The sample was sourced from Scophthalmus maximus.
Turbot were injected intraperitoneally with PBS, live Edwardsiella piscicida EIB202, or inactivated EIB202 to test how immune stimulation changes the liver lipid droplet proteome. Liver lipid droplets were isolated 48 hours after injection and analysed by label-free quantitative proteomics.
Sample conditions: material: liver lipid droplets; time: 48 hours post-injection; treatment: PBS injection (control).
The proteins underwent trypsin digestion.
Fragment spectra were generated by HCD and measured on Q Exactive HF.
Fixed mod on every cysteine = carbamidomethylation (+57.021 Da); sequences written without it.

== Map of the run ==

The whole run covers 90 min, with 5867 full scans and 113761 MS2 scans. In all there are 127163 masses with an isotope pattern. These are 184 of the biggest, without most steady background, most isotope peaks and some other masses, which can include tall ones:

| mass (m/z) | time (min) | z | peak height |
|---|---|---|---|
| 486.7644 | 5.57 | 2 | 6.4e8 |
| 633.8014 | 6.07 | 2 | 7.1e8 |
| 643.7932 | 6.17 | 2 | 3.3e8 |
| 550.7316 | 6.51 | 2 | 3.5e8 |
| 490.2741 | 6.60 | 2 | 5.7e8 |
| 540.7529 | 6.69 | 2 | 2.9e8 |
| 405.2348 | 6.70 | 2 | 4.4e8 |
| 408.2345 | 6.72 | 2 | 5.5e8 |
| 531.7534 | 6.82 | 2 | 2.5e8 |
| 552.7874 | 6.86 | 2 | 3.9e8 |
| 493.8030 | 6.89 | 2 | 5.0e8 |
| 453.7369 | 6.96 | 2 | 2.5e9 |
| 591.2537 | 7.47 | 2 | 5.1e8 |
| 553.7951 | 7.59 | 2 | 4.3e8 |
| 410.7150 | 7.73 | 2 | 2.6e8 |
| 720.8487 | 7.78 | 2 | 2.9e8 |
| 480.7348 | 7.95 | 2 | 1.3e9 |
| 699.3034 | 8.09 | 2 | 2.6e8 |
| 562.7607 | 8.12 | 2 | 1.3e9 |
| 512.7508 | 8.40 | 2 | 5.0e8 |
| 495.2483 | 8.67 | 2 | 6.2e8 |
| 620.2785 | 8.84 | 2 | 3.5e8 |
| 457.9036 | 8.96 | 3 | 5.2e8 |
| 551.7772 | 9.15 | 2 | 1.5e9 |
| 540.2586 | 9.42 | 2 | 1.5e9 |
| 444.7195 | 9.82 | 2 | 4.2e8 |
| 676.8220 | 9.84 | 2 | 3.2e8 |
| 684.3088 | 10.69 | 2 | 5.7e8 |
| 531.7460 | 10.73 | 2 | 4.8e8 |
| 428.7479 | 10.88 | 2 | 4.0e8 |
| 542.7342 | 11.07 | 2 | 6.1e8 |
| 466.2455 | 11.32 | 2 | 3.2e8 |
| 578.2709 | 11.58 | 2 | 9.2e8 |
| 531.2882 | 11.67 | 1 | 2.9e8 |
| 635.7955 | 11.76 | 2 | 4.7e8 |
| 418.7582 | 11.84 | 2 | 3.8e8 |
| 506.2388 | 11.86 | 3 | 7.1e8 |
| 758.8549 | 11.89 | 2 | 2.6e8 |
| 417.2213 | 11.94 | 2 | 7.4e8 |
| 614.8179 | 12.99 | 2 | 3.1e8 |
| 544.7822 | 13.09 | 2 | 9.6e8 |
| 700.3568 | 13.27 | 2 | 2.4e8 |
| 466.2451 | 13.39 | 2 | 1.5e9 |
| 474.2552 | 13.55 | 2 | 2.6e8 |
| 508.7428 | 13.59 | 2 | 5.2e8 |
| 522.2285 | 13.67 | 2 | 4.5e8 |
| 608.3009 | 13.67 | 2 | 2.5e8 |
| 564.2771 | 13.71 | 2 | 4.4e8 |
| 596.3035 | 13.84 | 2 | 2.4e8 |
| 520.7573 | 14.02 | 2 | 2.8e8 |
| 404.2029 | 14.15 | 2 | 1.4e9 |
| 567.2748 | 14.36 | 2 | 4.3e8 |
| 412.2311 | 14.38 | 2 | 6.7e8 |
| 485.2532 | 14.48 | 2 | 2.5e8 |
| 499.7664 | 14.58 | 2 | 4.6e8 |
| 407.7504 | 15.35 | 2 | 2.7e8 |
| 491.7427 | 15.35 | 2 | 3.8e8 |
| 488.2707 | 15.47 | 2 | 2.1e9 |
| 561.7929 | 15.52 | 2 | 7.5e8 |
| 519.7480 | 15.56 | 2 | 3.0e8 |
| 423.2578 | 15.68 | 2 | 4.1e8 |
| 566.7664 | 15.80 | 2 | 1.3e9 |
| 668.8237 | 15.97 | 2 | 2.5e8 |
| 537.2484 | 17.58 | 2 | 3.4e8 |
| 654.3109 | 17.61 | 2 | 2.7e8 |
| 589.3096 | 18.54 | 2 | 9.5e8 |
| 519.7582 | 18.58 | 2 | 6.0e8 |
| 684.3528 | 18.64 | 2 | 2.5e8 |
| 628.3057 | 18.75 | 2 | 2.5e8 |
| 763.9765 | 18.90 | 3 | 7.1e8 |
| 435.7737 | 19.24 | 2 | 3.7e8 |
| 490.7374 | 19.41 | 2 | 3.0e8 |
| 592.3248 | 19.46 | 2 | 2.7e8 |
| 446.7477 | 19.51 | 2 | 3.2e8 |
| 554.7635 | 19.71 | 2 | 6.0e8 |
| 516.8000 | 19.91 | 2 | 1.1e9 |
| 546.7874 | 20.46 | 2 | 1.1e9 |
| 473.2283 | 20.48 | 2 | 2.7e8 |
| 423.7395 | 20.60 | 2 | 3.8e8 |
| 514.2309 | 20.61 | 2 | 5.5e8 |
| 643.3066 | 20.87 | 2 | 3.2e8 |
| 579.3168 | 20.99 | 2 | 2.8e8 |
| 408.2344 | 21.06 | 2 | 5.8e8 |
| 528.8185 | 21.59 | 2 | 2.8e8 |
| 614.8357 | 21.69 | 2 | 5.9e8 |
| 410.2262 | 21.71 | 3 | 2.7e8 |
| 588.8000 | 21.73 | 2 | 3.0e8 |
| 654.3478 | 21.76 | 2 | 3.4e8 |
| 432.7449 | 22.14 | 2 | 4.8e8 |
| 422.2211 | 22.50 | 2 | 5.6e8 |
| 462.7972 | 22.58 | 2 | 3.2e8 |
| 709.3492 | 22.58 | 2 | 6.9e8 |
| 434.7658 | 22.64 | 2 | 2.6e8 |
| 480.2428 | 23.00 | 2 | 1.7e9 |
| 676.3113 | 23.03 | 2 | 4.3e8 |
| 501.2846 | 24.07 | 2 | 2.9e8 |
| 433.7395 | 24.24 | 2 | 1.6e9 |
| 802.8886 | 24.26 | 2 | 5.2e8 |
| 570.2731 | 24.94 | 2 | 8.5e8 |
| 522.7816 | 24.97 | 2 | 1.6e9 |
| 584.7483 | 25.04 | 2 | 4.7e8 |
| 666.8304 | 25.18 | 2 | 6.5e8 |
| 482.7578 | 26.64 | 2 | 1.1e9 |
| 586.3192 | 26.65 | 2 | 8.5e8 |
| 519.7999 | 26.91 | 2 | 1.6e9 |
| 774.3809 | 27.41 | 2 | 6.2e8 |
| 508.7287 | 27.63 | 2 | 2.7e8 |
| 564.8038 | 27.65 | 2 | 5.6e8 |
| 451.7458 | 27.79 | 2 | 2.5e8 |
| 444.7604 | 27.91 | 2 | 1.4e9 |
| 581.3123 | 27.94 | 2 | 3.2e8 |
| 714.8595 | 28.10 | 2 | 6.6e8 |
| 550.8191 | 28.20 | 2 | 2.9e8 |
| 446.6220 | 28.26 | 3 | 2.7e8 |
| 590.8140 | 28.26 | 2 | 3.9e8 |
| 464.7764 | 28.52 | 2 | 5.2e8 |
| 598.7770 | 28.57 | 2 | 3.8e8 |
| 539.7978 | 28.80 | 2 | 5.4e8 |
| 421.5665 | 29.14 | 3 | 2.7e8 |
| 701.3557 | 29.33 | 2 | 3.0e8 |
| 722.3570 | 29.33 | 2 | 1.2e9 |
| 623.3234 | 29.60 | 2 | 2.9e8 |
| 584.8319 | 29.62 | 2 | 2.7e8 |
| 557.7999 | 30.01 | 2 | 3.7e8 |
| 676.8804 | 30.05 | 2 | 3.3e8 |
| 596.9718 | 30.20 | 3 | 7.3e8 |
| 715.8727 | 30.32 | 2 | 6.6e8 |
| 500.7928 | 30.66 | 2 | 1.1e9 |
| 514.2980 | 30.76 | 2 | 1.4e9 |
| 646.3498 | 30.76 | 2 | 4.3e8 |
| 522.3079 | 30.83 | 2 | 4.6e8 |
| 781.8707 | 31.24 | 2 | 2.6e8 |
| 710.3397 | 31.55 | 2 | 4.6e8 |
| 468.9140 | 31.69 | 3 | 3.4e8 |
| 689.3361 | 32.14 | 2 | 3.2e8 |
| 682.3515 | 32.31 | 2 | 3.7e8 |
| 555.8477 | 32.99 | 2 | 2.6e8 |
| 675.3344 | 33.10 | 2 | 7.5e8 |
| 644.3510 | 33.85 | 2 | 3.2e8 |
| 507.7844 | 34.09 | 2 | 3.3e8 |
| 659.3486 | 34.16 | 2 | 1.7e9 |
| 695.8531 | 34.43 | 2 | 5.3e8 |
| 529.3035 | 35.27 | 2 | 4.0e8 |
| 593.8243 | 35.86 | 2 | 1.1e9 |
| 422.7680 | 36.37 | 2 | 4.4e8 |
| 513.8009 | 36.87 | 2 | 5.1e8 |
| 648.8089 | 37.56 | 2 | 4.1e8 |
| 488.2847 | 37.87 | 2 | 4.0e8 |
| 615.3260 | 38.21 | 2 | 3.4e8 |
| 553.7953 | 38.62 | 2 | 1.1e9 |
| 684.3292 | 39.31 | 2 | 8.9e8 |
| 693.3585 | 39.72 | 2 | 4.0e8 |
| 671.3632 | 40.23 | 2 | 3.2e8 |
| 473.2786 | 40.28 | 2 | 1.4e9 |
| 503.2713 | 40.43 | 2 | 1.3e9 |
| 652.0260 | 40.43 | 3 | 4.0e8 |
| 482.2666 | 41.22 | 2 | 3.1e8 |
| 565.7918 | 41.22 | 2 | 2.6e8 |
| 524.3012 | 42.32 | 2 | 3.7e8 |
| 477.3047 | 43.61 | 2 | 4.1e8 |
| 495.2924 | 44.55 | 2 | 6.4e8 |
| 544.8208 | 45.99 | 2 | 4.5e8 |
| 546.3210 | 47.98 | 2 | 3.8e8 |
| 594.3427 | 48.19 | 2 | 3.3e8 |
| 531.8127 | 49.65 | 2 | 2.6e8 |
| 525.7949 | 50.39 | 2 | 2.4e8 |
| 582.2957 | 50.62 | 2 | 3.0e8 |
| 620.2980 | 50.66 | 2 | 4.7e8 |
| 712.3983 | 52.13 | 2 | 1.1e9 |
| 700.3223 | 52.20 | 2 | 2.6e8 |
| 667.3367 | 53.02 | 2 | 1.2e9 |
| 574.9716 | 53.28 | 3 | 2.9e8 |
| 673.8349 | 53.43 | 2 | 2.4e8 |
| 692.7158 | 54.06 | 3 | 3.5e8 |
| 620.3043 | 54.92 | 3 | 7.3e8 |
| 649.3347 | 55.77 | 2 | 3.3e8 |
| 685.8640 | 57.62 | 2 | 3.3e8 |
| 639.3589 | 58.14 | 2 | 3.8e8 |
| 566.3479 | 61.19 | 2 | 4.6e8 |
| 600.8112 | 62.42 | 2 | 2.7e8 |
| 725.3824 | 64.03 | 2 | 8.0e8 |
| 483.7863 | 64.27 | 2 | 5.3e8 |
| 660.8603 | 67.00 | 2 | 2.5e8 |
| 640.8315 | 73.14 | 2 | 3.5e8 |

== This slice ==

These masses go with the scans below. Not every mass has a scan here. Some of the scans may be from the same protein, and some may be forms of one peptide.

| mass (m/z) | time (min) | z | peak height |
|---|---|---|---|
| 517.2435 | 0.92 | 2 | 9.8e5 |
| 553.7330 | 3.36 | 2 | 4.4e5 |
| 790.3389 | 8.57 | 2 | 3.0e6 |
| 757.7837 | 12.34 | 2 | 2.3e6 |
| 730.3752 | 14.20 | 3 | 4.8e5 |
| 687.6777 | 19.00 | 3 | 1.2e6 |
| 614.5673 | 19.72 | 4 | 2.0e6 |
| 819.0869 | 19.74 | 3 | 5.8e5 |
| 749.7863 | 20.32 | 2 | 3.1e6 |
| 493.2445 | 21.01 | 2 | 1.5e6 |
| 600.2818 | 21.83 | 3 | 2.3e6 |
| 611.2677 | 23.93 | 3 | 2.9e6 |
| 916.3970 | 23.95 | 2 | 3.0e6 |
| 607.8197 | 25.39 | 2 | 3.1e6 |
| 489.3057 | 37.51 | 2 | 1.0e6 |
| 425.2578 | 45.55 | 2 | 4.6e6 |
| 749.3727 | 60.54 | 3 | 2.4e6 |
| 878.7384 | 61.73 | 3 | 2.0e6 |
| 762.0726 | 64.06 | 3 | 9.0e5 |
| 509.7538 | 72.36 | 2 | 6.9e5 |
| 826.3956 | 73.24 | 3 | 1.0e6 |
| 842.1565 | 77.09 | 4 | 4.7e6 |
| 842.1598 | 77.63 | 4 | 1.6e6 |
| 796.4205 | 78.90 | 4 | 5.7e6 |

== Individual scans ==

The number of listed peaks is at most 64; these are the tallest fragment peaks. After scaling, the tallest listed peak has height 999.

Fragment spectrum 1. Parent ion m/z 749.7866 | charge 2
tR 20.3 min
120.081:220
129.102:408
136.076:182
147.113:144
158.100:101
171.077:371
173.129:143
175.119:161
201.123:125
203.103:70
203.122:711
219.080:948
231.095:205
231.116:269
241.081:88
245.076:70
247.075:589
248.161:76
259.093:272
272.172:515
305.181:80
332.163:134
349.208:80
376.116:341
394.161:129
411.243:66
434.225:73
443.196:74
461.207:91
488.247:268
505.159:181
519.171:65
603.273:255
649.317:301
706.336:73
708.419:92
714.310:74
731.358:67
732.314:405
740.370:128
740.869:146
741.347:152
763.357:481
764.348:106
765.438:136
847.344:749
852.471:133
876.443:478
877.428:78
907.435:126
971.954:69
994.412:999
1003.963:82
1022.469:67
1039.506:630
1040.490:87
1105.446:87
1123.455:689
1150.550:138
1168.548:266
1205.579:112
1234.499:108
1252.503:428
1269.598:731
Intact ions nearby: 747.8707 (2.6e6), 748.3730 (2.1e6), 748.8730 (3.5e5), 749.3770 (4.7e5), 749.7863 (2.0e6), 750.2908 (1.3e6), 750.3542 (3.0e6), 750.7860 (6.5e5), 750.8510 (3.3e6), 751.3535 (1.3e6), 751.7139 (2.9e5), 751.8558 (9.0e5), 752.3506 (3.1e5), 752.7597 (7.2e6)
Candidates, best first:
* DMEEFDEDSEPR	99%
Source protein: 45 kDa calcium-binding protein (sdf4, A0A2U9C252)
Ions assigned: 175.119: y(1), 272.172: y(2), 488.247: y(4), 603.273: y(5), 732.314: y(6), 847.344: y(7), 994.412: y(8), 1123.455: y(9), 1252.503: y(10), 247.075: b(2), 376.116: b(3), 505.159: b(4), 714.310: y(6)-H2O, 1105.446: y(9)-H2O, 219.080: a(2), 241.081: internal-EE-H2O, 245.076: internal-DE, 259.093: internal-EE, 120.081: F immonium
Apparently also in the isolation window: MVTEYLNSQESAK/2 at m/z 750.36, with 147.113: y(1), 231.116: b(2), 305.181: y(3), 332.163: b(3), 434.225: y(4), 461.207: b(4), 649.317: y(6), 763.357: y(7), 876.443: y(8), 1039.506: y(9), 1168.548: y(10), 1269.598: y(11)

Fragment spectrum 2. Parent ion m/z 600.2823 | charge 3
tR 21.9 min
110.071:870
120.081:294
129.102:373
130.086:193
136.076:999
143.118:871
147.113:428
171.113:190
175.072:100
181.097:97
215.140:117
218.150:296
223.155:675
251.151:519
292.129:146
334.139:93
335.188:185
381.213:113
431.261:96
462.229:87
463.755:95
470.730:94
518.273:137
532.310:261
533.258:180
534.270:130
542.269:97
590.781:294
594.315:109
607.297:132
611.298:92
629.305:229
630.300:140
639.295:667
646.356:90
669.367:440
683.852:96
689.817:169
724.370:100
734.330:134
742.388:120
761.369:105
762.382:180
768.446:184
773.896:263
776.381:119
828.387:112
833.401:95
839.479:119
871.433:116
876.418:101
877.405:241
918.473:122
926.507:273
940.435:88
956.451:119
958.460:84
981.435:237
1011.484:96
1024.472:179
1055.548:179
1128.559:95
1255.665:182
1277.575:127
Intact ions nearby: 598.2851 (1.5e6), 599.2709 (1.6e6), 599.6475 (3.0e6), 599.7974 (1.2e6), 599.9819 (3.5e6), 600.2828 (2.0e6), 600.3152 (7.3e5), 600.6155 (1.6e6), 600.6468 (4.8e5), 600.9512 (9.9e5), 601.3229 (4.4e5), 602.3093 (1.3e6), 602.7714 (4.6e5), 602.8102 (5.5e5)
Candidates, best first:
* GIYSTPDM(ox)SEAIHYAK	99%
Source protein: PARP catalytic domain-containing protein (SMAX5B_003838, A0A2U9BU87)
Ions assigned: 147.113: y(1), 218.150: y(2), 381.213: y(3), 518.273: y(4), 918.473: y(8), 533.258: y(9)^2+, 1277.575: y(11), 639.295: y(11)^2+, 689.817: y(12)^2+, 171.113: b(2), 734.330: b(7), 129.102: y(1)-H2O, 130.086: y(1)-NH3, 607.297: y(11)-CH4SO^2+, 143.118: a(2), 110.071: H immonium, 136.076: Y immonium
Apparently also in the isolation window: HIYQSLESAVHTGQVK/3 at m/z 599.65, with 251.151: b(2), 431.261: y(4), 532.310: y(5), 542.269: b(4), 629.305: b(5), 669.367: y(6), 742.388: b(6), 839.479: y(8), 871.433: b(7), 926.507: y(9), 958.460: b(8), 1055.548: y(10), 1255.665: y(12)

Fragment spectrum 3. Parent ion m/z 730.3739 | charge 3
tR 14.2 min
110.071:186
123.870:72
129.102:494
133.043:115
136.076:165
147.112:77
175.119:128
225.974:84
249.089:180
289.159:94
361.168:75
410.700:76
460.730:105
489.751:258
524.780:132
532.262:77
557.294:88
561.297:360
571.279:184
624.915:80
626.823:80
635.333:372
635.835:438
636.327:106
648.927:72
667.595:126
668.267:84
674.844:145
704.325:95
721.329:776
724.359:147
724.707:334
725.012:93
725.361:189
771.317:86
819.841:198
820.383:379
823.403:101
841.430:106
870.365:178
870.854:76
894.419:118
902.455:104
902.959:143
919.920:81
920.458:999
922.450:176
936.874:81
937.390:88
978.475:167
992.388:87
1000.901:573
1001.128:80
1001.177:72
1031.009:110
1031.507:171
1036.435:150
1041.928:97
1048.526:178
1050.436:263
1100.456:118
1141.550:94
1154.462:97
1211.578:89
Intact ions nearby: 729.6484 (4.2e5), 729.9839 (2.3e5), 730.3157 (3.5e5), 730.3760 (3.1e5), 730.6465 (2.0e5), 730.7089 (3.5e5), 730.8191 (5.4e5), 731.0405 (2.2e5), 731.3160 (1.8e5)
Candidates, best first:
* KGAEGIIGDHYKPGSGQVYGR	90%
Source protein: PARP catalytic domain-containing protein (SMAX5B_003838, A0A2U9BU87)
Ions assigned: 175.119: y(1), 823.403: y(8), 920.458: y(9), 460.730: y(9)^2+, 524.780: y(10)^2+, 674.844: y(12)^2+, 902.455: y(17)^2+, 1031.009: y(20)^2+, 841.430: b(9), 489.751: b(10)^2+, 1141.550: b(11), 571.279: b(11)^2+, 635.333: b(12)^2+, 1031.507: y(10)-NH3, 626.823: b(12)-NH3^2+, 724.359: parent-H2O^3+, 724.707: parent-NH3^3+, 110.071: H immonium, 136.076: Y immonium, 635.835: b(12)^2+ iso1, 902.959: y(17)^2+ iso1

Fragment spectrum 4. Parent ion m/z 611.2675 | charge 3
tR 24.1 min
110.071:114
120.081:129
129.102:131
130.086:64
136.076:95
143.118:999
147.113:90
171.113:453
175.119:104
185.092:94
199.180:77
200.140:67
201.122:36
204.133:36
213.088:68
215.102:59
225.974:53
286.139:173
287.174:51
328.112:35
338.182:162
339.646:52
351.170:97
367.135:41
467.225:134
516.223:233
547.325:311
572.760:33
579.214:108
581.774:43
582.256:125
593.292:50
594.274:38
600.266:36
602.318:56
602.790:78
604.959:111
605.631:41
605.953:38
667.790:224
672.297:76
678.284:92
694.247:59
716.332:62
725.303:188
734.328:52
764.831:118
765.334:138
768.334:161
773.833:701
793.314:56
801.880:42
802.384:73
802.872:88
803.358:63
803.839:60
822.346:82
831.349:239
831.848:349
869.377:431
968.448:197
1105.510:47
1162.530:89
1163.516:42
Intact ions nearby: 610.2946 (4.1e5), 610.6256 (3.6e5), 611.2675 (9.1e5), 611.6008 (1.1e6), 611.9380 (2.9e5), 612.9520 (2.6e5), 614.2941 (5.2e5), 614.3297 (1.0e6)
Candidates, best first:
* AVDPDGDGHVTWDEYR	99%
Source protein: 45 kDa calcium-binding protein (sdf4, A0A2U9C252)
Ions assigned: 175.119: y(1), 338.182: y(2), 467.225: y(3), 582.256: y(4), 768.334: y(5), 869.377: y(6), 968.448: y(7), 1105.510: y(8), 1162.530: y(9), 581.774: y(9)^2+, 667.790: y(11)^2+, 725.303: y(12)^2+, 773.833: y(13)^2+, 516.223: y(13)^3+, 831.349: y(14)^2+, 171.113: b(2), 286.139: b(3), 572.760: y(9)-H2O^2+, 764.831: y(13)-H2O^2+, 822.346: y(14)-H2O^2+, 143.118: a(2), 185.092: internal-DP-CO, 201.122: internal-VT, 213.088: internal-DP, 215.102: internal-VD, 328.112: internal-DPD, 367.135: internal-GDGH, 579.214: internal-PDGDGH, 110.071: H immonium, 136.076: Y immonium, 765.334: y(13)-H2O^2+ iso1, 831.848: y(14)^2+ iso1

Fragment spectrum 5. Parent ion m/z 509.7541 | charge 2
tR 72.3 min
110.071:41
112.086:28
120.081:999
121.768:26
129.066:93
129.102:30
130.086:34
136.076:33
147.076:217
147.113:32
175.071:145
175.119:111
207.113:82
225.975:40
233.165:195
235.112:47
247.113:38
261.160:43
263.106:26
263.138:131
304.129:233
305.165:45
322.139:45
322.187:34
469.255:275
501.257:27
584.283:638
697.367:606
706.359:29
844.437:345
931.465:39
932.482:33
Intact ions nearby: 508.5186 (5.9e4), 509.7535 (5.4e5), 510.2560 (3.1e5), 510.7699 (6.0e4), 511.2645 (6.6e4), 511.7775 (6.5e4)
Candidates, best first:
* SSFLDFFR	99%
Source protein: Alanine--tRNA ligase (AARS, A0A2U9BLV5)
Ions assigned: 175.119: y(1), 322.187: y(2), 469.255: y(3), 584.283: y(4), 697.367: y(5), 844.437: y(6), 931.465: y(7), 175.071: b(2), 322.139: b(3), 305.165: y(2)-NH3, 304.129: b(3)-H2O, 147.076: a(2), 233.165: internal-FL-CO, 261.160: internal-FL, 112.086: R-NH3 immonium, 120.081: F immonium

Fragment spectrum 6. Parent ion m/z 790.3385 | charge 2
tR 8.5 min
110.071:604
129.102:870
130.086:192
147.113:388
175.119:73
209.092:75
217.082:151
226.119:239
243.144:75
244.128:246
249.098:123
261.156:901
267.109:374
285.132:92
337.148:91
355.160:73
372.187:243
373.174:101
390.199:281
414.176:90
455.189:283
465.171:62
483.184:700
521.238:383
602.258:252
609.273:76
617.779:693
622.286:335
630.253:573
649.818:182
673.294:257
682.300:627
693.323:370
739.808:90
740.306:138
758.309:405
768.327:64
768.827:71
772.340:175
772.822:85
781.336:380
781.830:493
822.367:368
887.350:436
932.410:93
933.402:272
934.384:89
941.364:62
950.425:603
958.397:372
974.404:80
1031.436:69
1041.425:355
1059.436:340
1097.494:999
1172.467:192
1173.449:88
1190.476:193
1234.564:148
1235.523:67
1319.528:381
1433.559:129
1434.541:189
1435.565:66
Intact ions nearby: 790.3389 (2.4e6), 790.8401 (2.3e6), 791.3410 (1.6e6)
Candidates, best first:
* TDEHFQEATMENK	99%
Source protein: 45 kDa calcium-binding protein (sdf4, A0A2U9C252)
Ions assigned: 147.113: y(1), 261.156: y(2), 390.199: y(3), 521.238: y(4), 622.286: y(5), 693.323: y(6), 822.367: y(7), 950.425: y(8), 1097.494: y(9), 617.779: y(10)^2+, 682.300: y(11)^2+, 739.808: y(12)^2+, 217.082: b(2), 483.184: b(4), 630.253: b(5), 758.309: b(6), 887.350: b(7), 958.397: b(8), 1059.436: b(9), 1190.476: b(10), 1319.528: b(11), 1433.559: b(12), 129.102: y(1)-H2O, 130.086: y(1)-NH3, 243.144: y(2)-H2O, 244.128: y(2)-NH3, 372.187: y(3)-H2O, 373.174: y(3)-NH3, 932.410: y(8)-H2O, 933.402: y(8)-NH3, 609.273: y(10)-NH3^2+, 673.294: y(11)-H2O^2+, 465.171: b(4)-H2O, 740.306: b(6)-H2O, 941.364: b(8)-NH3, 1041.425: b(9)-H2O, 1172.467: b(10)-H2O, 1173.449: b(10)-NH3, 455.189: a(4), 602.258: a(5), 1031.436: a(9), 781.336: parent-H2O^2+, 781.830: parent-NH3^2+, 249.098: internal-EH-H2O, 267.109: internal-EH, 285.132: internal-HF, 414.176: internal-EHF, 110.071: H immonium

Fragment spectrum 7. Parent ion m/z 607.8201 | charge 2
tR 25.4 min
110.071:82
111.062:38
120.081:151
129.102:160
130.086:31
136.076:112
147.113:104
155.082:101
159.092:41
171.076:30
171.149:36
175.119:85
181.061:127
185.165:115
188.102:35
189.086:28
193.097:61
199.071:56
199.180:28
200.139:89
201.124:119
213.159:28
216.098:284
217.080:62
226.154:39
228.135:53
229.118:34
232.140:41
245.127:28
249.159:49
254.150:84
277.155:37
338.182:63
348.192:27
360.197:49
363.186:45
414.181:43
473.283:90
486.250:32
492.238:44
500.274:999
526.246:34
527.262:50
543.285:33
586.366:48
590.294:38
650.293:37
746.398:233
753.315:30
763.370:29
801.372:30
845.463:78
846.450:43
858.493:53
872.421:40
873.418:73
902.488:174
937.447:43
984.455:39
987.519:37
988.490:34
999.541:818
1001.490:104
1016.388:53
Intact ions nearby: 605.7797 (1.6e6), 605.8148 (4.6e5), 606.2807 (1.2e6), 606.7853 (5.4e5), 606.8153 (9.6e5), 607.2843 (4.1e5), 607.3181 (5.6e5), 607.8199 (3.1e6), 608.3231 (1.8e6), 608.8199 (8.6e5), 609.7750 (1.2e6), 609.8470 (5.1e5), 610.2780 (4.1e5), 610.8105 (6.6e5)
Candidates, best first:
* SQPGVCILQGR	99%
Source protein: PARP catalytic domain-containing protein (SMAX5B_003838, A0A2U9BU87)
Ions assigned: 175.119: y(1), 232.140: y(2), 360.197: y(3), 473.283: y(4), 586.366: y(5), 746.398: y(6), 845.463: y(7), 902.488: y(8), 999.541: y(9), 500.274: y(9)^2+, 216.098: b(2), 199.071: b(2)-NH3, 188.102: a(2), 155.082: internal-PG, 254.150: internal-PGV, 414.181: internal-PGVC, 527.262: internal-PGVCI

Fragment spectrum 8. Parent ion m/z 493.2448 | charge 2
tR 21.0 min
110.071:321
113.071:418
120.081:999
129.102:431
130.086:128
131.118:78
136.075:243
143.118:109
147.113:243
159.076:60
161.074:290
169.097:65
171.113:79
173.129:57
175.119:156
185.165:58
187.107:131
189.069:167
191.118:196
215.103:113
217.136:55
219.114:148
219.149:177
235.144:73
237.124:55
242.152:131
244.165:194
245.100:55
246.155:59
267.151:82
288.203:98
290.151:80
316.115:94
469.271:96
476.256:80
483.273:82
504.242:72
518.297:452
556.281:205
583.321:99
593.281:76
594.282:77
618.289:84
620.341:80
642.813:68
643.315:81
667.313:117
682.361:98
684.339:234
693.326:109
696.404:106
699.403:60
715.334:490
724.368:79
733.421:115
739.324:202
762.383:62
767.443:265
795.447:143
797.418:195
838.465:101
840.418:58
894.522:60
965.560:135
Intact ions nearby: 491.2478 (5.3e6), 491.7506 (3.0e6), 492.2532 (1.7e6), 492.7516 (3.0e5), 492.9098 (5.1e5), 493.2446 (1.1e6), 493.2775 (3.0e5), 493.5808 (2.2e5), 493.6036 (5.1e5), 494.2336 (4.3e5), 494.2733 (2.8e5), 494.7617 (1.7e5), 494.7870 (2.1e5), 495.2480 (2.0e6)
Candidates, best first:
* GMLQYM(ox)VK	99%
Source protein: 45 kDa calcium-binding protein (sdf4, A0A2U9C252)
Ions assigned: 147.113: y(1), 556.281: y(4), 684.339: y(5), 797.418: y(6), 189.069: b(2), 593.281: b(5), 129.102: y(1)-H2O, 130.086: y(1)-NH3, 620.341: y(5)-CH4SO, 667.313: y(5)-NH3, 733.421: y(6)-CH4SO, 161.074: a(2), 136.075: Y immonium

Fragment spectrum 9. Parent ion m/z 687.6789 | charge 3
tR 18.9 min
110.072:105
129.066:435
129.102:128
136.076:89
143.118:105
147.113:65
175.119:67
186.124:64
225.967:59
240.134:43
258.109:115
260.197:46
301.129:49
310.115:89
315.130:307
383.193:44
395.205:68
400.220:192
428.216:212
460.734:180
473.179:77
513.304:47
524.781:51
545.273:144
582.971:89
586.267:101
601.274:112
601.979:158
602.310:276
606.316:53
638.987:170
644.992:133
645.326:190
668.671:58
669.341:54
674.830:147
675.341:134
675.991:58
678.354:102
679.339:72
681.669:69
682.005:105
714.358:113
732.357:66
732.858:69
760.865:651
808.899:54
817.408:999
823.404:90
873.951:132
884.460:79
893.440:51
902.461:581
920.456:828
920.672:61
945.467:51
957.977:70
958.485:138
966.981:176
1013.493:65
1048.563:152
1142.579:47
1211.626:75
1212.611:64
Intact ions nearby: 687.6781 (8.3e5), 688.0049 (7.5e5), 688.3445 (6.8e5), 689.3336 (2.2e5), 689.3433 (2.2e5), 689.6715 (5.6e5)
Compared with scan 3, this peptide measures about 128.09 Da lighter. Shared peaks include scan 3's y(1), y(8), y(9), y(9)^2+, y(10)^2+ and y(17)^2+. Moved by the same mass, divided by the ion's charge: that scan's y(20)^2+ to 966.981 (y(18)^2+ here).
Candidates, best first:
* GAEGIIGDHYKPGSGQVYGR	99%
Source protein: PARP catalytic domain-containing protein (SMAX5B_003838, A0A2U9BU87)
Ions assigned: 175.119: y(1), 395.205: y(3), 823.404: y(8), 920.456: y(9), 460.734: y(9)^2+, 1048.563: y(10), 524.781: y(10)^2+, 1211.626: y(11), 606.316: y(11)^2+, 732.357: y(13)^2+, 760.865: y(14)^2+, 817.408: y(15)^2+, 873.951: y(16)^2+, 902.461: y(17)^2+, 601.979: y(17)^3+, 966.981: y(18)^2+, 644.992: y(18)^3+, 668.671: y(19)^3+, 129.066: b(2), 258.109: b(3), 315.130: b(4), 428.216: b(5), 808.899: y(15)-NH3^2+, 957.977: y(18)-H2O^2+, 958.485: y(18)-NH3^2+, 400.220: a(5), 681.669: parent-H2O^3+, 682.005: parent-NH3^3+, 301.129: internal-HY, 310.115: internal-GDH, 473.179: internal-GDHY, 110.072: H immonium, 136.076: Y immonium, 602.310: y(17)^3+ iso1, 645.326: y(18)^3+ iso1, 732.858: y(13)^2+ iso1

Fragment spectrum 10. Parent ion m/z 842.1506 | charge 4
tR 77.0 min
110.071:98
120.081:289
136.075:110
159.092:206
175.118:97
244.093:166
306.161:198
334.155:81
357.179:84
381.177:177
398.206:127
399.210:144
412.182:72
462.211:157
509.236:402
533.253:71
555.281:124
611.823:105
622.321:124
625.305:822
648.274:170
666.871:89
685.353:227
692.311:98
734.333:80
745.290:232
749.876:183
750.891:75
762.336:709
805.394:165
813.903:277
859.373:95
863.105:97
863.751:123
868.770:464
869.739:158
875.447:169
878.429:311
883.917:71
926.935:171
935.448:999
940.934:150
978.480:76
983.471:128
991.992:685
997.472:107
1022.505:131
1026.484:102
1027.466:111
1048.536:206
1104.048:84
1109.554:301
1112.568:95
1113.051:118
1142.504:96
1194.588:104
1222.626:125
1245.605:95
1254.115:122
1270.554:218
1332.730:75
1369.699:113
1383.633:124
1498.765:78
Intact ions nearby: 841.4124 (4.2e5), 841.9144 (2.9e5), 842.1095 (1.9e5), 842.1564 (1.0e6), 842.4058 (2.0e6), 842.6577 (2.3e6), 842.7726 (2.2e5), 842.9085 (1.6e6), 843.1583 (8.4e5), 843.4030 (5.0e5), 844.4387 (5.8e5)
Candidates, best first:
* WFQADNPPADQLLNEQEFLSFLHPEHSR	90%
Source protein: 45 kDa calcium-binding protein (sdf4, A0A2U9C252)
Ions assigned: 175.118: y(1), 399.210: y(3), 625.305: y(5), 875.447: y(7), 1022.505: y(8), 1109.554: y(9), 555.281: y(9)^2+, 1222.626: y(10), 611.823: y(10)^2+, 1369.699: y(11), 685.353: y(11)^2+, 1498.765: y(12), 749.876: y(12)^2+, 813.903: y(13)^2+, 878.429: y(14)^2+, 935.448: y(15)^2+, 991.992: y(16)^2+, 1048.536: y(17)^2+, 1112.568: y(18)^2+, 1254.115: y(21)^2+, 868.770: y(22)^3+, 334.155: b(2), 462.211: b(3), 533.253: b(4), 648.274: b(5), 859.373: b(7), 1027.466: b(9), 1142.504: b(10), 1270.554: b(11), 1383.633: b(12), 805.394: y(13)-NH3^2+, 926.935: y(15)-NH3^2+, 983.471: y(16)-NH3^2+, 1104.048: y(18)-NH3^2+, 1245.605: y(21)-NH3^2+, 745.290: b(6)-NH3, 306.161: a(2), 244.093: internal-DQ, 357.179: internal-DQL, 381.177: internal-PPAD, 412.182: internal-PADQ, 509.236: internal-PPADQ, 622.321: internal-PPADQL, 110.071: H immonium, 120.081: F immonium, 159.092: W immonium

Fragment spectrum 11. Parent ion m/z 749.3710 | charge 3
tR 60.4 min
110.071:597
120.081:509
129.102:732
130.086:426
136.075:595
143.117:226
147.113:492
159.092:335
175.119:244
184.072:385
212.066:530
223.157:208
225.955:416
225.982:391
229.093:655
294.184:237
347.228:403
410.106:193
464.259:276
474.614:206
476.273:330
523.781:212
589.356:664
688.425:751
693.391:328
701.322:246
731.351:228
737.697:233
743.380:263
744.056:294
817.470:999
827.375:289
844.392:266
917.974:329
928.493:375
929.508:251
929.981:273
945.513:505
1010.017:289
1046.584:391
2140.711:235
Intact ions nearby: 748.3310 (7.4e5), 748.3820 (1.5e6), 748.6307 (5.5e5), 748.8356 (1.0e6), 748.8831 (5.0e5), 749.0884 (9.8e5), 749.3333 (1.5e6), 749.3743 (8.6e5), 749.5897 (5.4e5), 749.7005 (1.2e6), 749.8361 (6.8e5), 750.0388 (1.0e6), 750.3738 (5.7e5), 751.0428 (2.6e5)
Candidates, best first:
* NNEDLKLDEETQEVLESLK	99%
Source protein: 45 kDa calcium-binding protein (sdf4, A0A2U9C252)
Ions assigned: 147.113: y(1), 347.228: y(3), 476.273: y(4), 589.356: y(5), 688.425: y(6), 817.470: y(7), 945.513: y(8), 1046.584: y(9), 523.781: y(9)^2+, 229.093: b(2), 129.102: y(1)-H2O, 130.086: y(1)-NH3, 928.493: y(8)-NH3, 464.259: y(8)-H2O^2+, 212.066: b(2)-NH3, 743.380: parent-H2O^3+

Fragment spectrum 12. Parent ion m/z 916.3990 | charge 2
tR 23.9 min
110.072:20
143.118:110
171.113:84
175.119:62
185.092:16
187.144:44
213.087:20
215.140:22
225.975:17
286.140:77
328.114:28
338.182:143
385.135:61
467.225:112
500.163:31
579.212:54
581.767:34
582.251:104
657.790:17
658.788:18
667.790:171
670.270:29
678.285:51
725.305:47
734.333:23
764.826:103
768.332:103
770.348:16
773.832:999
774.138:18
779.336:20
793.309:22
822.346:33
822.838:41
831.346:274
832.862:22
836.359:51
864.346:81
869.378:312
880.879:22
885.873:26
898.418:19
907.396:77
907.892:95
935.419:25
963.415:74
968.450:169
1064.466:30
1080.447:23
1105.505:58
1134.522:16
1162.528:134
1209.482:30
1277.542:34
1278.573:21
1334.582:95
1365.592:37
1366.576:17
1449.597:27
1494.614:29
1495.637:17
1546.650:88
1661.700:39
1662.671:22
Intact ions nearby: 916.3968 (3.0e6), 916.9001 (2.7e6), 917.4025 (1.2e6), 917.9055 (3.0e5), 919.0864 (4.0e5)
Same neutral mass as scan 4, in a different charge state and at about the same time. The peaks in common include scan 4's y(7), y(8), y(9), y(9)^2+, y(11)^2+, y(12)^2+, y(13)^2+ and y(14)^2+.
Candidates, best first:
* AVDPDGDGHVTWDEYR	99%
Source protein: 45 kDa calcium-binding protein (sdf4, A0A2U9C252)
Ions assigned: 175.119: y(1), 338.182: y(2), 467.225: y(3), 582.251: y(4), 768.332: y(5), 869.378: y(6), 968.450: y(7), 1105.505: y(8), 1162.528: y(9), 581.767: y(9)^2+, 1334.582: y(11), 667.790: y(11)^2+, 1449.597: y(12), 725.305: y(12)^2+, 1546.650: y(13), 773.832: y(13)^2+, 831.346: y(14)^2+, 880.879: y(15)^2+, 171.113: b(2), 286.140: b(3), 670.270: b(7), 864.346: b(9), 963.415: b(10), 1064.466: b(11), 1494.614: b(14), 658.788: y(11)-H2O^2+, 764.826: y(13)-H2O^2+, 822.346: y(14)-H2O^2+, 822.838: y(14)-NH3^2+, 143.118: a(2), 935.419: a(10), 907.396: parent-H2O^2+, 907.892: parent-NH3^2+, 185.092: internal-DP-CO, 213.087: internal-DP, 328.114: internal-DPD, 385.135: internal-DPDG, 579.212: internal-PDGDGH, 110.072: H immonium

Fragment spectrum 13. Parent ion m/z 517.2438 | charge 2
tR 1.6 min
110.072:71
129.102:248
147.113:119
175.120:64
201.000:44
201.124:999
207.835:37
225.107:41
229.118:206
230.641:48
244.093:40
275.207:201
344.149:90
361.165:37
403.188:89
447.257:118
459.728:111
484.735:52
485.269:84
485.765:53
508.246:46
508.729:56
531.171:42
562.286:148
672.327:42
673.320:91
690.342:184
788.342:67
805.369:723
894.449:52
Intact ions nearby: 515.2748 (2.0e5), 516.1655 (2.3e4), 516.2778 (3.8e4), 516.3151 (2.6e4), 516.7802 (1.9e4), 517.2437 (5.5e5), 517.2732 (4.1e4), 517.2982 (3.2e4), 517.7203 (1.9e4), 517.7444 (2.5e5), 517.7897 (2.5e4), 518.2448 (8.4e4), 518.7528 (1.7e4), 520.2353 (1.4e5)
Candidates, best first:
* DLDQDGDKK	99%
Source protein: 45 kDa calcium-binding protein (sdf4, A0A2U9C252)
Ions assigned: 147.113: y(1), 275.207: y(2), 447.257: y(4), 562.286: y(5), 690.342: y(6), 805.369: y(7), 403.188: y(7)^2+, 459.728: y(8)^2+, 229.118: b(2), 344.149: b(3), 129.102: y(1)-H2O, 672.327: y(6)-H2O, 673.320: y(6)-NH3, 788.342: y(7)-NH3, 201.124: a(2), 508.246: parent-H2O^2+, 508.729: parent-NH3^2+, 244.093: internal-DQ

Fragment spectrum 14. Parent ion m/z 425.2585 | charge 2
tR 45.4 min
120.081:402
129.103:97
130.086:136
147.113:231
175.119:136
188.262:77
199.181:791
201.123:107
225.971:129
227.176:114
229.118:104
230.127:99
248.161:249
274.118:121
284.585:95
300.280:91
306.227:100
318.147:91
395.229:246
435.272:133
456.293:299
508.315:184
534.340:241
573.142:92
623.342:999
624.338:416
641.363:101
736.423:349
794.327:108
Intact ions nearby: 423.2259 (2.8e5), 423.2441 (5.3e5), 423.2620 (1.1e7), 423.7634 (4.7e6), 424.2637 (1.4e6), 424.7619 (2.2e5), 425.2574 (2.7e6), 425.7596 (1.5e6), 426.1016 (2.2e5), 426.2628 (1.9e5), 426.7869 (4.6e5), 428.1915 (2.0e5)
Candidates, best first:
* LIDIFTK	98%
Source protein: 45 kDa calcium-binding protein (sdf4, A0A2U9C252)
Ions assigned: 147.113: y(1), 248.161: y(2), 395.229: y(3), 508.315: y(4), 623.342: y(5), 736.423: y(6), 227.176: b(2), 129.103: y(1)-H2O, 130.086: y(1)-NH3, 199.181: a(2), 201.123: internal-ID-CO, 229.118: internal-ID, 120.081: F immonium

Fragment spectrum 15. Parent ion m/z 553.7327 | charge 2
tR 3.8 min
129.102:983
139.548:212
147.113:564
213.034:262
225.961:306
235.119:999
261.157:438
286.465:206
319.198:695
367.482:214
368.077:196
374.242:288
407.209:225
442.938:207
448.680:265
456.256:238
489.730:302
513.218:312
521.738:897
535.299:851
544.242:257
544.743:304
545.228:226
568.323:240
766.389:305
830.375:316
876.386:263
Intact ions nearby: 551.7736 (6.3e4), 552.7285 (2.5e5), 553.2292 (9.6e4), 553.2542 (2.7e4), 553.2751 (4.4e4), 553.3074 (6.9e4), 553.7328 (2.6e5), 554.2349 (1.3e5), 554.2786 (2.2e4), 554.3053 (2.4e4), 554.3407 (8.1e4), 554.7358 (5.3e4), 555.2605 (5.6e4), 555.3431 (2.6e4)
Candidates, best first:
* M(ox)EM(ox)DGHLNK	99%
Source protein: 45 kDa calcium-binding protein (sdf4, A0A2U9C252)
Ions assigned: 147.113: y(1), 261.157: y(2), 374.242: y(3), 568.323: y(5), 129.102: y(1)-H2O, 766.389: y(7)-CH4SO, 521.738: parent-CH4SO^2+, 545.228: parent-NH3^2+

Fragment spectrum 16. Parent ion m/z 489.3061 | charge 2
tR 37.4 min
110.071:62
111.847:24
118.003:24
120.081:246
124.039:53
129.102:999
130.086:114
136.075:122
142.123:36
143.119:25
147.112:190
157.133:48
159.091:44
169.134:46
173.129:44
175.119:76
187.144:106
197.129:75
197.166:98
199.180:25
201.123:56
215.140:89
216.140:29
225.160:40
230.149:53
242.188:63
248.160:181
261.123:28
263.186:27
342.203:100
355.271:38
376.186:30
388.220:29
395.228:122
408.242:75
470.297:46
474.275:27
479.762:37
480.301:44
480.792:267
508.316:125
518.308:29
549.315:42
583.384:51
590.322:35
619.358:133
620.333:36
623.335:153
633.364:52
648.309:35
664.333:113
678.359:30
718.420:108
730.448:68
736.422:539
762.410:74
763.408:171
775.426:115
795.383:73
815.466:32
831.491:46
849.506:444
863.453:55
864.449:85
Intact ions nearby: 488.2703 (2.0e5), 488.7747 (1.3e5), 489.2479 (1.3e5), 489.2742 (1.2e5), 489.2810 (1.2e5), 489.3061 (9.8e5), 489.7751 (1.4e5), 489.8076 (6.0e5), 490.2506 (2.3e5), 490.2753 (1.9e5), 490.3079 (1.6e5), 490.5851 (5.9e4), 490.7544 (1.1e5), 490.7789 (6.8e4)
Relative to scan 14, this peptide measures about 128.10 Da heavier. Shared peaks include scan 14's y(1), y(2), y(3), y(4), y(5) and y(6). Moved by the same mass: scan 14's b(2) to 355.271 (b(3) here).
Candidates, best first:
* KLIDIFTK	99%
Source protein: 45 kDa calcium-binding protein (sdf4, A0A2U9C252)
Ions assigned: 147.112: y(1), 248.160: y(2), 395.228: y(3), 508.316: y(4), 623.335: y(5), 736.422: y(6), 849.506: y(7), 242.188: b(2), 355.271: b(3), 470.297: b(4), 583.384: b(5), 730.448: b(6), 831.491: b(7), 129.102: y(1)-H2O, 130.086: y(1)-NH3, 230.149: y(2)-H2O, 718.420: y(6)-H2O, 225.160: b(2)-NH3, 480.301: parent-H2O^2+, 480.792: parent-NH3^2+, 342.203: internal-LID, 376.186: internal-DIF, 120.081: F immonium

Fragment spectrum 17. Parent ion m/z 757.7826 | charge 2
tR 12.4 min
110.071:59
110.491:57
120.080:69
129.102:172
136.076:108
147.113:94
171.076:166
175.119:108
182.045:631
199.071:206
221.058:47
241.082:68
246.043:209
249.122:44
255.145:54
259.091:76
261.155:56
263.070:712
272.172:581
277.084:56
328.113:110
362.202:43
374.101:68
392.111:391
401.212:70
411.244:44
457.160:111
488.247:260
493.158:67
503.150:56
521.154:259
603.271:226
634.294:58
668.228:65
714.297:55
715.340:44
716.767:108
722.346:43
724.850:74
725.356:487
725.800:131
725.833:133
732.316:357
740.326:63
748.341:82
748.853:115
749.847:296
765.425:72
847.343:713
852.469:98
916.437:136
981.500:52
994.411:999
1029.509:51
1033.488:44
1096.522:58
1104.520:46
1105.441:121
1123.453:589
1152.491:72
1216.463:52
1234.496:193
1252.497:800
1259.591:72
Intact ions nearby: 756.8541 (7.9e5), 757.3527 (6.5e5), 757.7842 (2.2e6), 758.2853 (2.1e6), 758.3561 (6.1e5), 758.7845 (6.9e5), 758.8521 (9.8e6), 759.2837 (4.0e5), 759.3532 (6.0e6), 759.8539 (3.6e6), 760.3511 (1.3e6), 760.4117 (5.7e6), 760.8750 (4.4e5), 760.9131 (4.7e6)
Against scan 1, this peptide measures about 15.99 Da heavier. The peaks in common include that scan's y(2), y(4), y(5), y(6), y(7), y(8), y(9) and y(10). Moved by the same mass: scan 1's b(2) to 263.070, b(3) to 392.111, b(4) to 521.154.
Candidates, best first:
* DM(ox)EEFDEDSEPR	99%
Source protein: 45 kDa calcium-binding protein (sdf4, A0A2U9C252)
Ions assigned: 175.119: y(1), 272.172: y(2), 401.212: y(3), 488.247: y(4), 603.271: y(5), 732.316: y(6), 847.343: y(7), 994.411: y(8), 1123.453: y(9), 1252.497: y(10), 263.070: b(2), 392.111: b(3), 521.154: b(4), 668.228: b(5), 255.145: y(2)-NH3, 1105.441: y(9)-H2O, 1234.496: y(10)-H2O, 199.071: b(2)-CH4SO, 328.113: b(3)-CH4SO, 374.101: b(3)-H2O, 493.158: a(4), 241.082: internal-EE-H2O, 259.091: internal-EE, 277.084: internal-M(ox)E, 120.080: F immonium

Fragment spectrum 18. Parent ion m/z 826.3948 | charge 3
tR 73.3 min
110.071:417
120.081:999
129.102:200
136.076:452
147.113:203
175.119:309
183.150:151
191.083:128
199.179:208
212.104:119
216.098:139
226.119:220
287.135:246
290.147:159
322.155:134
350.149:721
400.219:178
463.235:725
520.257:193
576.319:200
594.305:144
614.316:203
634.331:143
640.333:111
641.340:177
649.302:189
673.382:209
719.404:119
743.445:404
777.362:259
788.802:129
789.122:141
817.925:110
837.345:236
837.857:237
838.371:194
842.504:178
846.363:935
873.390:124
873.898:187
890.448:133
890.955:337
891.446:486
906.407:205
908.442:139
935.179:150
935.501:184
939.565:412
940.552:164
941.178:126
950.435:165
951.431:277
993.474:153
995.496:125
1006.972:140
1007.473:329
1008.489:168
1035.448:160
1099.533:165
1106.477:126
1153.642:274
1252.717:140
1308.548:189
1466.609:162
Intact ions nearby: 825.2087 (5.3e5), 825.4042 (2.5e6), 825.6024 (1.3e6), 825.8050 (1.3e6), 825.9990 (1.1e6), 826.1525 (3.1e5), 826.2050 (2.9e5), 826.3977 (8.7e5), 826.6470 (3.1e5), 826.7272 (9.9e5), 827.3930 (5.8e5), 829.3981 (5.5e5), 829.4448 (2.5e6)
Candidates, best first:
* YWLIPIPQGTSDAEEQEMVDR	99%
Source protein: PARP catalytic domain-containing protein (SMAX5B_003838, A0A2U9BU87)
Ions assigned: 175.119: y(1), 290.147: y(2), 520.257: y(4), 649.302: y(5), 777.362: y(6), 906.407: y(7), 1035.448: y(8), 1106.477: y(9), 1308.548: y(11), 1466.609: y(13), 846.363: y(15)^2+, 951.431: y(17)^2+, 350.149: b(2), 463.235: b(3), 576.319: b(4), 673.382: b(5), 837.345: y(15)-H2O^2+, 837.857: y(15)-NH3^2+, 322.155: a(2), 287.135: internal-QGT, 136.076: Y immonium

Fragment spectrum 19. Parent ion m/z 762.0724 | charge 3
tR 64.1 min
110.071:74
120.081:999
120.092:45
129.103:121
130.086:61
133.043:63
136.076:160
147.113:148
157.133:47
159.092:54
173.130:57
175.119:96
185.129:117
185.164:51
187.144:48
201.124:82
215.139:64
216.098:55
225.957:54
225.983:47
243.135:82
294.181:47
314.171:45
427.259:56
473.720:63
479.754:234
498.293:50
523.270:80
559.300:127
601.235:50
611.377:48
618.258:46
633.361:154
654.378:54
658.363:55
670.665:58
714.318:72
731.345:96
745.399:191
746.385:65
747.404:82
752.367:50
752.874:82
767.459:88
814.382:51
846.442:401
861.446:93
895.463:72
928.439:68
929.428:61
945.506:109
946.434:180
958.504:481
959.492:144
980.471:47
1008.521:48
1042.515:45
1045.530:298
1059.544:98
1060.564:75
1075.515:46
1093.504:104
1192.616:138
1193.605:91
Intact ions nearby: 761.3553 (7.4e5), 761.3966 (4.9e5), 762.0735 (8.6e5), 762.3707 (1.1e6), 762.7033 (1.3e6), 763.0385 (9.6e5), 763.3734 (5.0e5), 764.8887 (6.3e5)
Candidates, best first:
* IALEALGVLCNANVTSVQQQR	99%
Source protein: PARP catalytic domain-containing protein (SMAX5B_003838, A0A2U9BU87)
Ions assigned: 175.119: y(1), 559.300: y(4), 658.363: y(5), 745.399: y(6), 846.442: y(7), 945.506: y(8), 1059.544: y(9), 185.129: b(2), 427.259: b(4), 498.293: b(5), 611.377: b(6), 767.459: b(8), 1042.515: y(9)-NH3, 157.133: a(2), 314.171: internal-ALE, 133.043: C(cam) immonium
Apparently also in the isolation window: QVM(ox)DQITGGFFSPNNPELFK/3 at m/z 762.37, with 147.113: y(1), 294.181: y(2), 618.258: b(5), 633.361: y(5), 731.345: b(6), 747.404: y(6), 861.446: y(7), 946.434: b(9), 958.504: y(8), 1045.530: y(9), 1093.504: b(10)

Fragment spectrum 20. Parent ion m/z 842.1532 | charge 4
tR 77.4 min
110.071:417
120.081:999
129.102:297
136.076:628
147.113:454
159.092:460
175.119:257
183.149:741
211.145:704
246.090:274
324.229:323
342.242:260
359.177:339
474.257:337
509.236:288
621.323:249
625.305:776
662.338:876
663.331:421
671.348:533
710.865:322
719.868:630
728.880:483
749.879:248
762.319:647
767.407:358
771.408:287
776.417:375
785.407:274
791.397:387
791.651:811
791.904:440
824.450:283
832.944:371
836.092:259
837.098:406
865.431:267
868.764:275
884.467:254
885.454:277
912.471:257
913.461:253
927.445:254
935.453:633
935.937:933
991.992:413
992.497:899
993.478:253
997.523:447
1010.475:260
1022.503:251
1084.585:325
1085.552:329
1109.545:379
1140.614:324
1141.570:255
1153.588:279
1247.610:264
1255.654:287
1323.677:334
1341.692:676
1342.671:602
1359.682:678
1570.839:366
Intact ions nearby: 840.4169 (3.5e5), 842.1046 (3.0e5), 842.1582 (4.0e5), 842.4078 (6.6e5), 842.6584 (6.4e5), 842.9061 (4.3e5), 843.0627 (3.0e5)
The same precursor as scan 10 and at about the same time. Shared peaks include that scan's y(1), y(5), y(8), y(9), y(12)^2+, y(15)^2+, y(16)^2+ and y(22)^3+.
Candidates, best first:
* WFQADNPPADQLLNEQEFLSFLHPEHSR	90%
Source protein: 45 kDa calcium-binding protein (sdf4, A0A2U9C252)
Ions assigned: 175.119: y(1), 625.305: y(5), 1022.503: y(8), 1109.545: y(9), 749.879: y(12)^2+, 935.453: y(15)^2+, 991.992: y(16)^2+, 868.764: y(22)^3+, 1359.682: y(23)^2+, 762.319: b(6), 509.236: internal-PPADQ, 110.071: H immonium, 120.081: F immonium, 159.092: W immonium, 992.497: y(16)^2+ iso1

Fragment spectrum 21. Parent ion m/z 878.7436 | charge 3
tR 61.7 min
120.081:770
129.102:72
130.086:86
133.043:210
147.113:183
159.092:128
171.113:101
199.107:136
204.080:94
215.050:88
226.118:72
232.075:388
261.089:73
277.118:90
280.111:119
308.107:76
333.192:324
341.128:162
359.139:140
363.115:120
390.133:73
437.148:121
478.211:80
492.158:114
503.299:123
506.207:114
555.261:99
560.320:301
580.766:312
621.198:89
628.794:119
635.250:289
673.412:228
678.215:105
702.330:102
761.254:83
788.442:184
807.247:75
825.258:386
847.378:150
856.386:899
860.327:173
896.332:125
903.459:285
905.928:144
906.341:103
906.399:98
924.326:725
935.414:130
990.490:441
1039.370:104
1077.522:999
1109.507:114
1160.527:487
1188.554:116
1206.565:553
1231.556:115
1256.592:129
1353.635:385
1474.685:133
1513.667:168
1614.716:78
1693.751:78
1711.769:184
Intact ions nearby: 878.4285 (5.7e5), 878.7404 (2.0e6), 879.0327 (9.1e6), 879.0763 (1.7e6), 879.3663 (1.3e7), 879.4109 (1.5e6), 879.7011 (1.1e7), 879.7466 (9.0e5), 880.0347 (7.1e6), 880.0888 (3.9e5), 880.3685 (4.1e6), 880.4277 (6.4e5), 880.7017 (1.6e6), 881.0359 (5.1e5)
Candidates, best first:
* KDHIIDEEEFFAPQFDYDFTK	90%
Source protein: PARP catalytic domain-containing protein (SMAX5B_003838, A0A2U9BU87)
Ions assigned: 147.113: y(1), 935.414: y(7), 1160.527: y(9), 580.766: y(9)^2+, 1231.556: y(10), 1109.507: b(9), 555.261: b(9)^2+, 1256.592: b(10), 628.794: b(10)^2+, 702.330: b(11)^2+, 1474.685: b(12), 129.102: y(1)-H2O, 130.086: y(1)-NH3, 226.118: b(2)-H2O, 120.081: F immonium
Apparently also in the isolation window: ACMEEGM(ox)VPTCFESSDDLGGLWK/3 at m/z 879.03, with 232.075: b(2), 333.192: y(2), 363.115: b(3), 492.158: b(4), 503.299: y(4), 560.320: y(5), 621.198: b(5), 825.258: b(7), 903.459: y(8), 924.326: b(8), 990.490: y(9), 1077.522: y(10), 1206.565: y(11), 1353.635: y(12), 1513.667: y(13), 1614.716: y(14), 1711.769: y(15)

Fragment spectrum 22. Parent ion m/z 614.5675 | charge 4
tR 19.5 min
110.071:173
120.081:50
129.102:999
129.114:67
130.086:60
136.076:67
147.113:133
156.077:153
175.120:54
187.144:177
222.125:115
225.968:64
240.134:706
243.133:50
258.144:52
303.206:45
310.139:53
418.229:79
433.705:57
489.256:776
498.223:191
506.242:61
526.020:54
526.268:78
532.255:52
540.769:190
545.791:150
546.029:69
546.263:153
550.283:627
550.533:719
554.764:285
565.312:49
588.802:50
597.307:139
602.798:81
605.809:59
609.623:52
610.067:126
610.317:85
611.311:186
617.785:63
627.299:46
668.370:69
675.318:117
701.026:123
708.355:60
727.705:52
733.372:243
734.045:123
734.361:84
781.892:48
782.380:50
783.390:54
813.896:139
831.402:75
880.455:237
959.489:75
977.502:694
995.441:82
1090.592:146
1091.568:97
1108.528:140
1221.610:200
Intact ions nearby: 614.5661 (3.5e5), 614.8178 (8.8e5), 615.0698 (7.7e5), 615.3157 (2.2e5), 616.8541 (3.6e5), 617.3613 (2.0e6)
Candidates, best first:
* EKPPANKDENEILPPDHLN(deam)GVK	90%
Source protein: 45 kDa calcium-binding protein (sdf4, A0A2U9C252)
Ions assigned: 147.113: y(1), 303.206: y(3), 418.229: y(4), 668.370: y(6), 783.390: y(7), 977.502: y(9), 489.256: y(9)^2+, 1090.592: y(10), 545.791: y(10)^2+, 701.026: y(19)^3+, 526.020: y(19)^4+, 733.372: y(20)^3+, 550.283: y(20)^4+, 258.144: b(2), 880.455: b(8), 129.102: y(1)-H2O, 130.086: y(1)-NH3, 959.489: y(9)-H2O, 240.134: b(2)-H2O, 617.785: b(11)-H2O^2+, 610.067: parent-H2O^4+, 610.317: parent-NH3^4+, 310.139: internal-PPD, 110.071: H immonium, 526.268: y(19)^4+ iso1, 550.533: y(20)^4+ iso1

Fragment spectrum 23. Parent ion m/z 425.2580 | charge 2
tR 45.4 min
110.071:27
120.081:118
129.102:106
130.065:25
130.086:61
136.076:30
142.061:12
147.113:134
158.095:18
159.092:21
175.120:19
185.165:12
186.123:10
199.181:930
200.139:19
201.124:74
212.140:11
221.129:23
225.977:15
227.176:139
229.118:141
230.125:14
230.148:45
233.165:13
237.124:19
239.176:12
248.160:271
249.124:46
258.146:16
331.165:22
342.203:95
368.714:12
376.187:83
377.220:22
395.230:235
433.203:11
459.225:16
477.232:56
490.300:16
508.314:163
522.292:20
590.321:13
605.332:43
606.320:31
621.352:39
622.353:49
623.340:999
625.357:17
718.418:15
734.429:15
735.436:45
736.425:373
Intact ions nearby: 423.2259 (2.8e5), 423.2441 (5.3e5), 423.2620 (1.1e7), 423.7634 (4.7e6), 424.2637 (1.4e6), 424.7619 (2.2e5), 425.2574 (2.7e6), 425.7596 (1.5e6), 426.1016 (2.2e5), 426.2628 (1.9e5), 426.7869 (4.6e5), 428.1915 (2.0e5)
The same precursor as scan 14 and at about the same time. Recurring here: that scan's b(2), y(1), y(2), y(3), y(4), y(5) and y(6).
Candidates, best first:
* LIDIFTK	98%
Source protein: 45 kDa calcium-binding protein (sdf4, A0A2U9C252)
Ions assigned: 147.113: y(1), 248.160: y(2), 395.230: y(3), 508.314: y(4), 623.340: y(5), 736.425: y(6), 368.714: y(6)^2+, 227.176: b(2), 342.203: b(3), 129.102: y(1)-H2O, 130.086: y(1)-NH3, 230.148: y(2)-H2O, 377.220: y(3)-H2O, 490.300: y(4)-H2O, 605.332: y(5)-H2O, 606.320: y(5)-NH3, 718.418: y(6)-H2O, 199.181: a(2), 201.124: internal-ID-CO, 221.129: internal-FT-CO, 229.118: internal-ID, 249.124: internal-FT, 376.187: internal-DIF, 477.232: internal-DIFT, 120.081: F immonium, 230.125: internal-ID iso1

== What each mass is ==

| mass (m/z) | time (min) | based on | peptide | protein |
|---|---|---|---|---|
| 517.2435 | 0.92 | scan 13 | DLDQDGDKK | sdf4 |
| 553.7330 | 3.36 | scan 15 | M(ox)EM(ox)DGHLNK | sdf4 |
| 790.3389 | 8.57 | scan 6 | TDEHFQEATMENK | sdf4 |
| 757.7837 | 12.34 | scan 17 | DM(ox)EEFDEDSEPR | sdf4 |
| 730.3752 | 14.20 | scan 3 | KGAEGIIGDHYKPGSGQVYGR | PARP catalytic domain-containing protein (A0A2U9BU87) |
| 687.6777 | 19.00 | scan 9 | GAEGIIGDHYKPGSGQVYGR | PARP catalytic domain-containing protein (A0A2U9BU87) |
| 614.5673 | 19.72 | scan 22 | EKPPANKDENEILPPDHLN(deam)GVK | sdf4 |
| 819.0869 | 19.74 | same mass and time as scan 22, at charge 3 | EKPPANKDENEILPPDHLN(deam)GVK | sdf4 |
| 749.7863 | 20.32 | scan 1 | DMEEFDEDSEPR | sdf4 |
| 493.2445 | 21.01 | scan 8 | GMLQYM(ox)VK | sdf4 |
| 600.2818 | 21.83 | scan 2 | GIYSTPDM(ox)SEAIHYAK | PARP catalytic domain-containing protein (A0A2U9BU87) |
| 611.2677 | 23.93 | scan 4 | AVDPDGDGHVTWDEYR | sdf4 |
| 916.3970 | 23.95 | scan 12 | AVDPDGDGHVTWDEYR | sdf4 |
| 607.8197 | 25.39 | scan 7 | SQPGVCILQGR | PARP catalytic domain-containing protein (A0A2U9BU87) |
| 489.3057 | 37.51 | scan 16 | KLIDIFTK | sdf4 |
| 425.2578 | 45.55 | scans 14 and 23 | LIDIFTK | sdf4 |
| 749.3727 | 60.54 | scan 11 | NNEDLKLDEETQEVLESLK | sdf4 |
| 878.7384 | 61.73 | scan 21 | KDHIIDEEEFFAPQFDYDFTK | PARP catalytic domain-containing protein (A0A2U9BU87) |
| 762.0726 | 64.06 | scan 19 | IALEALGVLCNANVTSVQQQR | PARP catalytic domain-containing protein (A0A2U9BU87) |
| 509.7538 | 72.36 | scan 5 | SSFLDFFR | AARS |
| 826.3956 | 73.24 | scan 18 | YWLIPIPQGTSDAEEQEMVDR | PARP catalytic domain-containing protein (A0A2U9BU87) |
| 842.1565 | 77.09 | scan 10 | WFQADNPPADQLLNEQEFLSFLHPEHSR | sdf4 |
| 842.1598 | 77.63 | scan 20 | WFQADNPPADQLLNEQEFLSFLHPEHSR | sdf4 |
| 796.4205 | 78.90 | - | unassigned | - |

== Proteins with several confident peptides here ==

- Scans 1, 4, 6, 8, 10, 11, 12, 13, 14, 15, 16, 17, 20, 22 and 23: 11 peptides of 45 kDa calcium-binding protein (sdf4, A0A2U9C252). These scans cover residues 40-70, 81-92, 97-104, 126-138, 143-158, 178-196, 199-234 and 239-247 of its 357 residues.
- Scans 2, 3, 7, 9, 18, 19 and 21: 7 peptides of PARP catalytic domain-containing protein (SMAX5B_003838, A0A2U9BU87). These scans cover residues 6-37, 91-111, 172-208 and 240-260 of its 272 residues.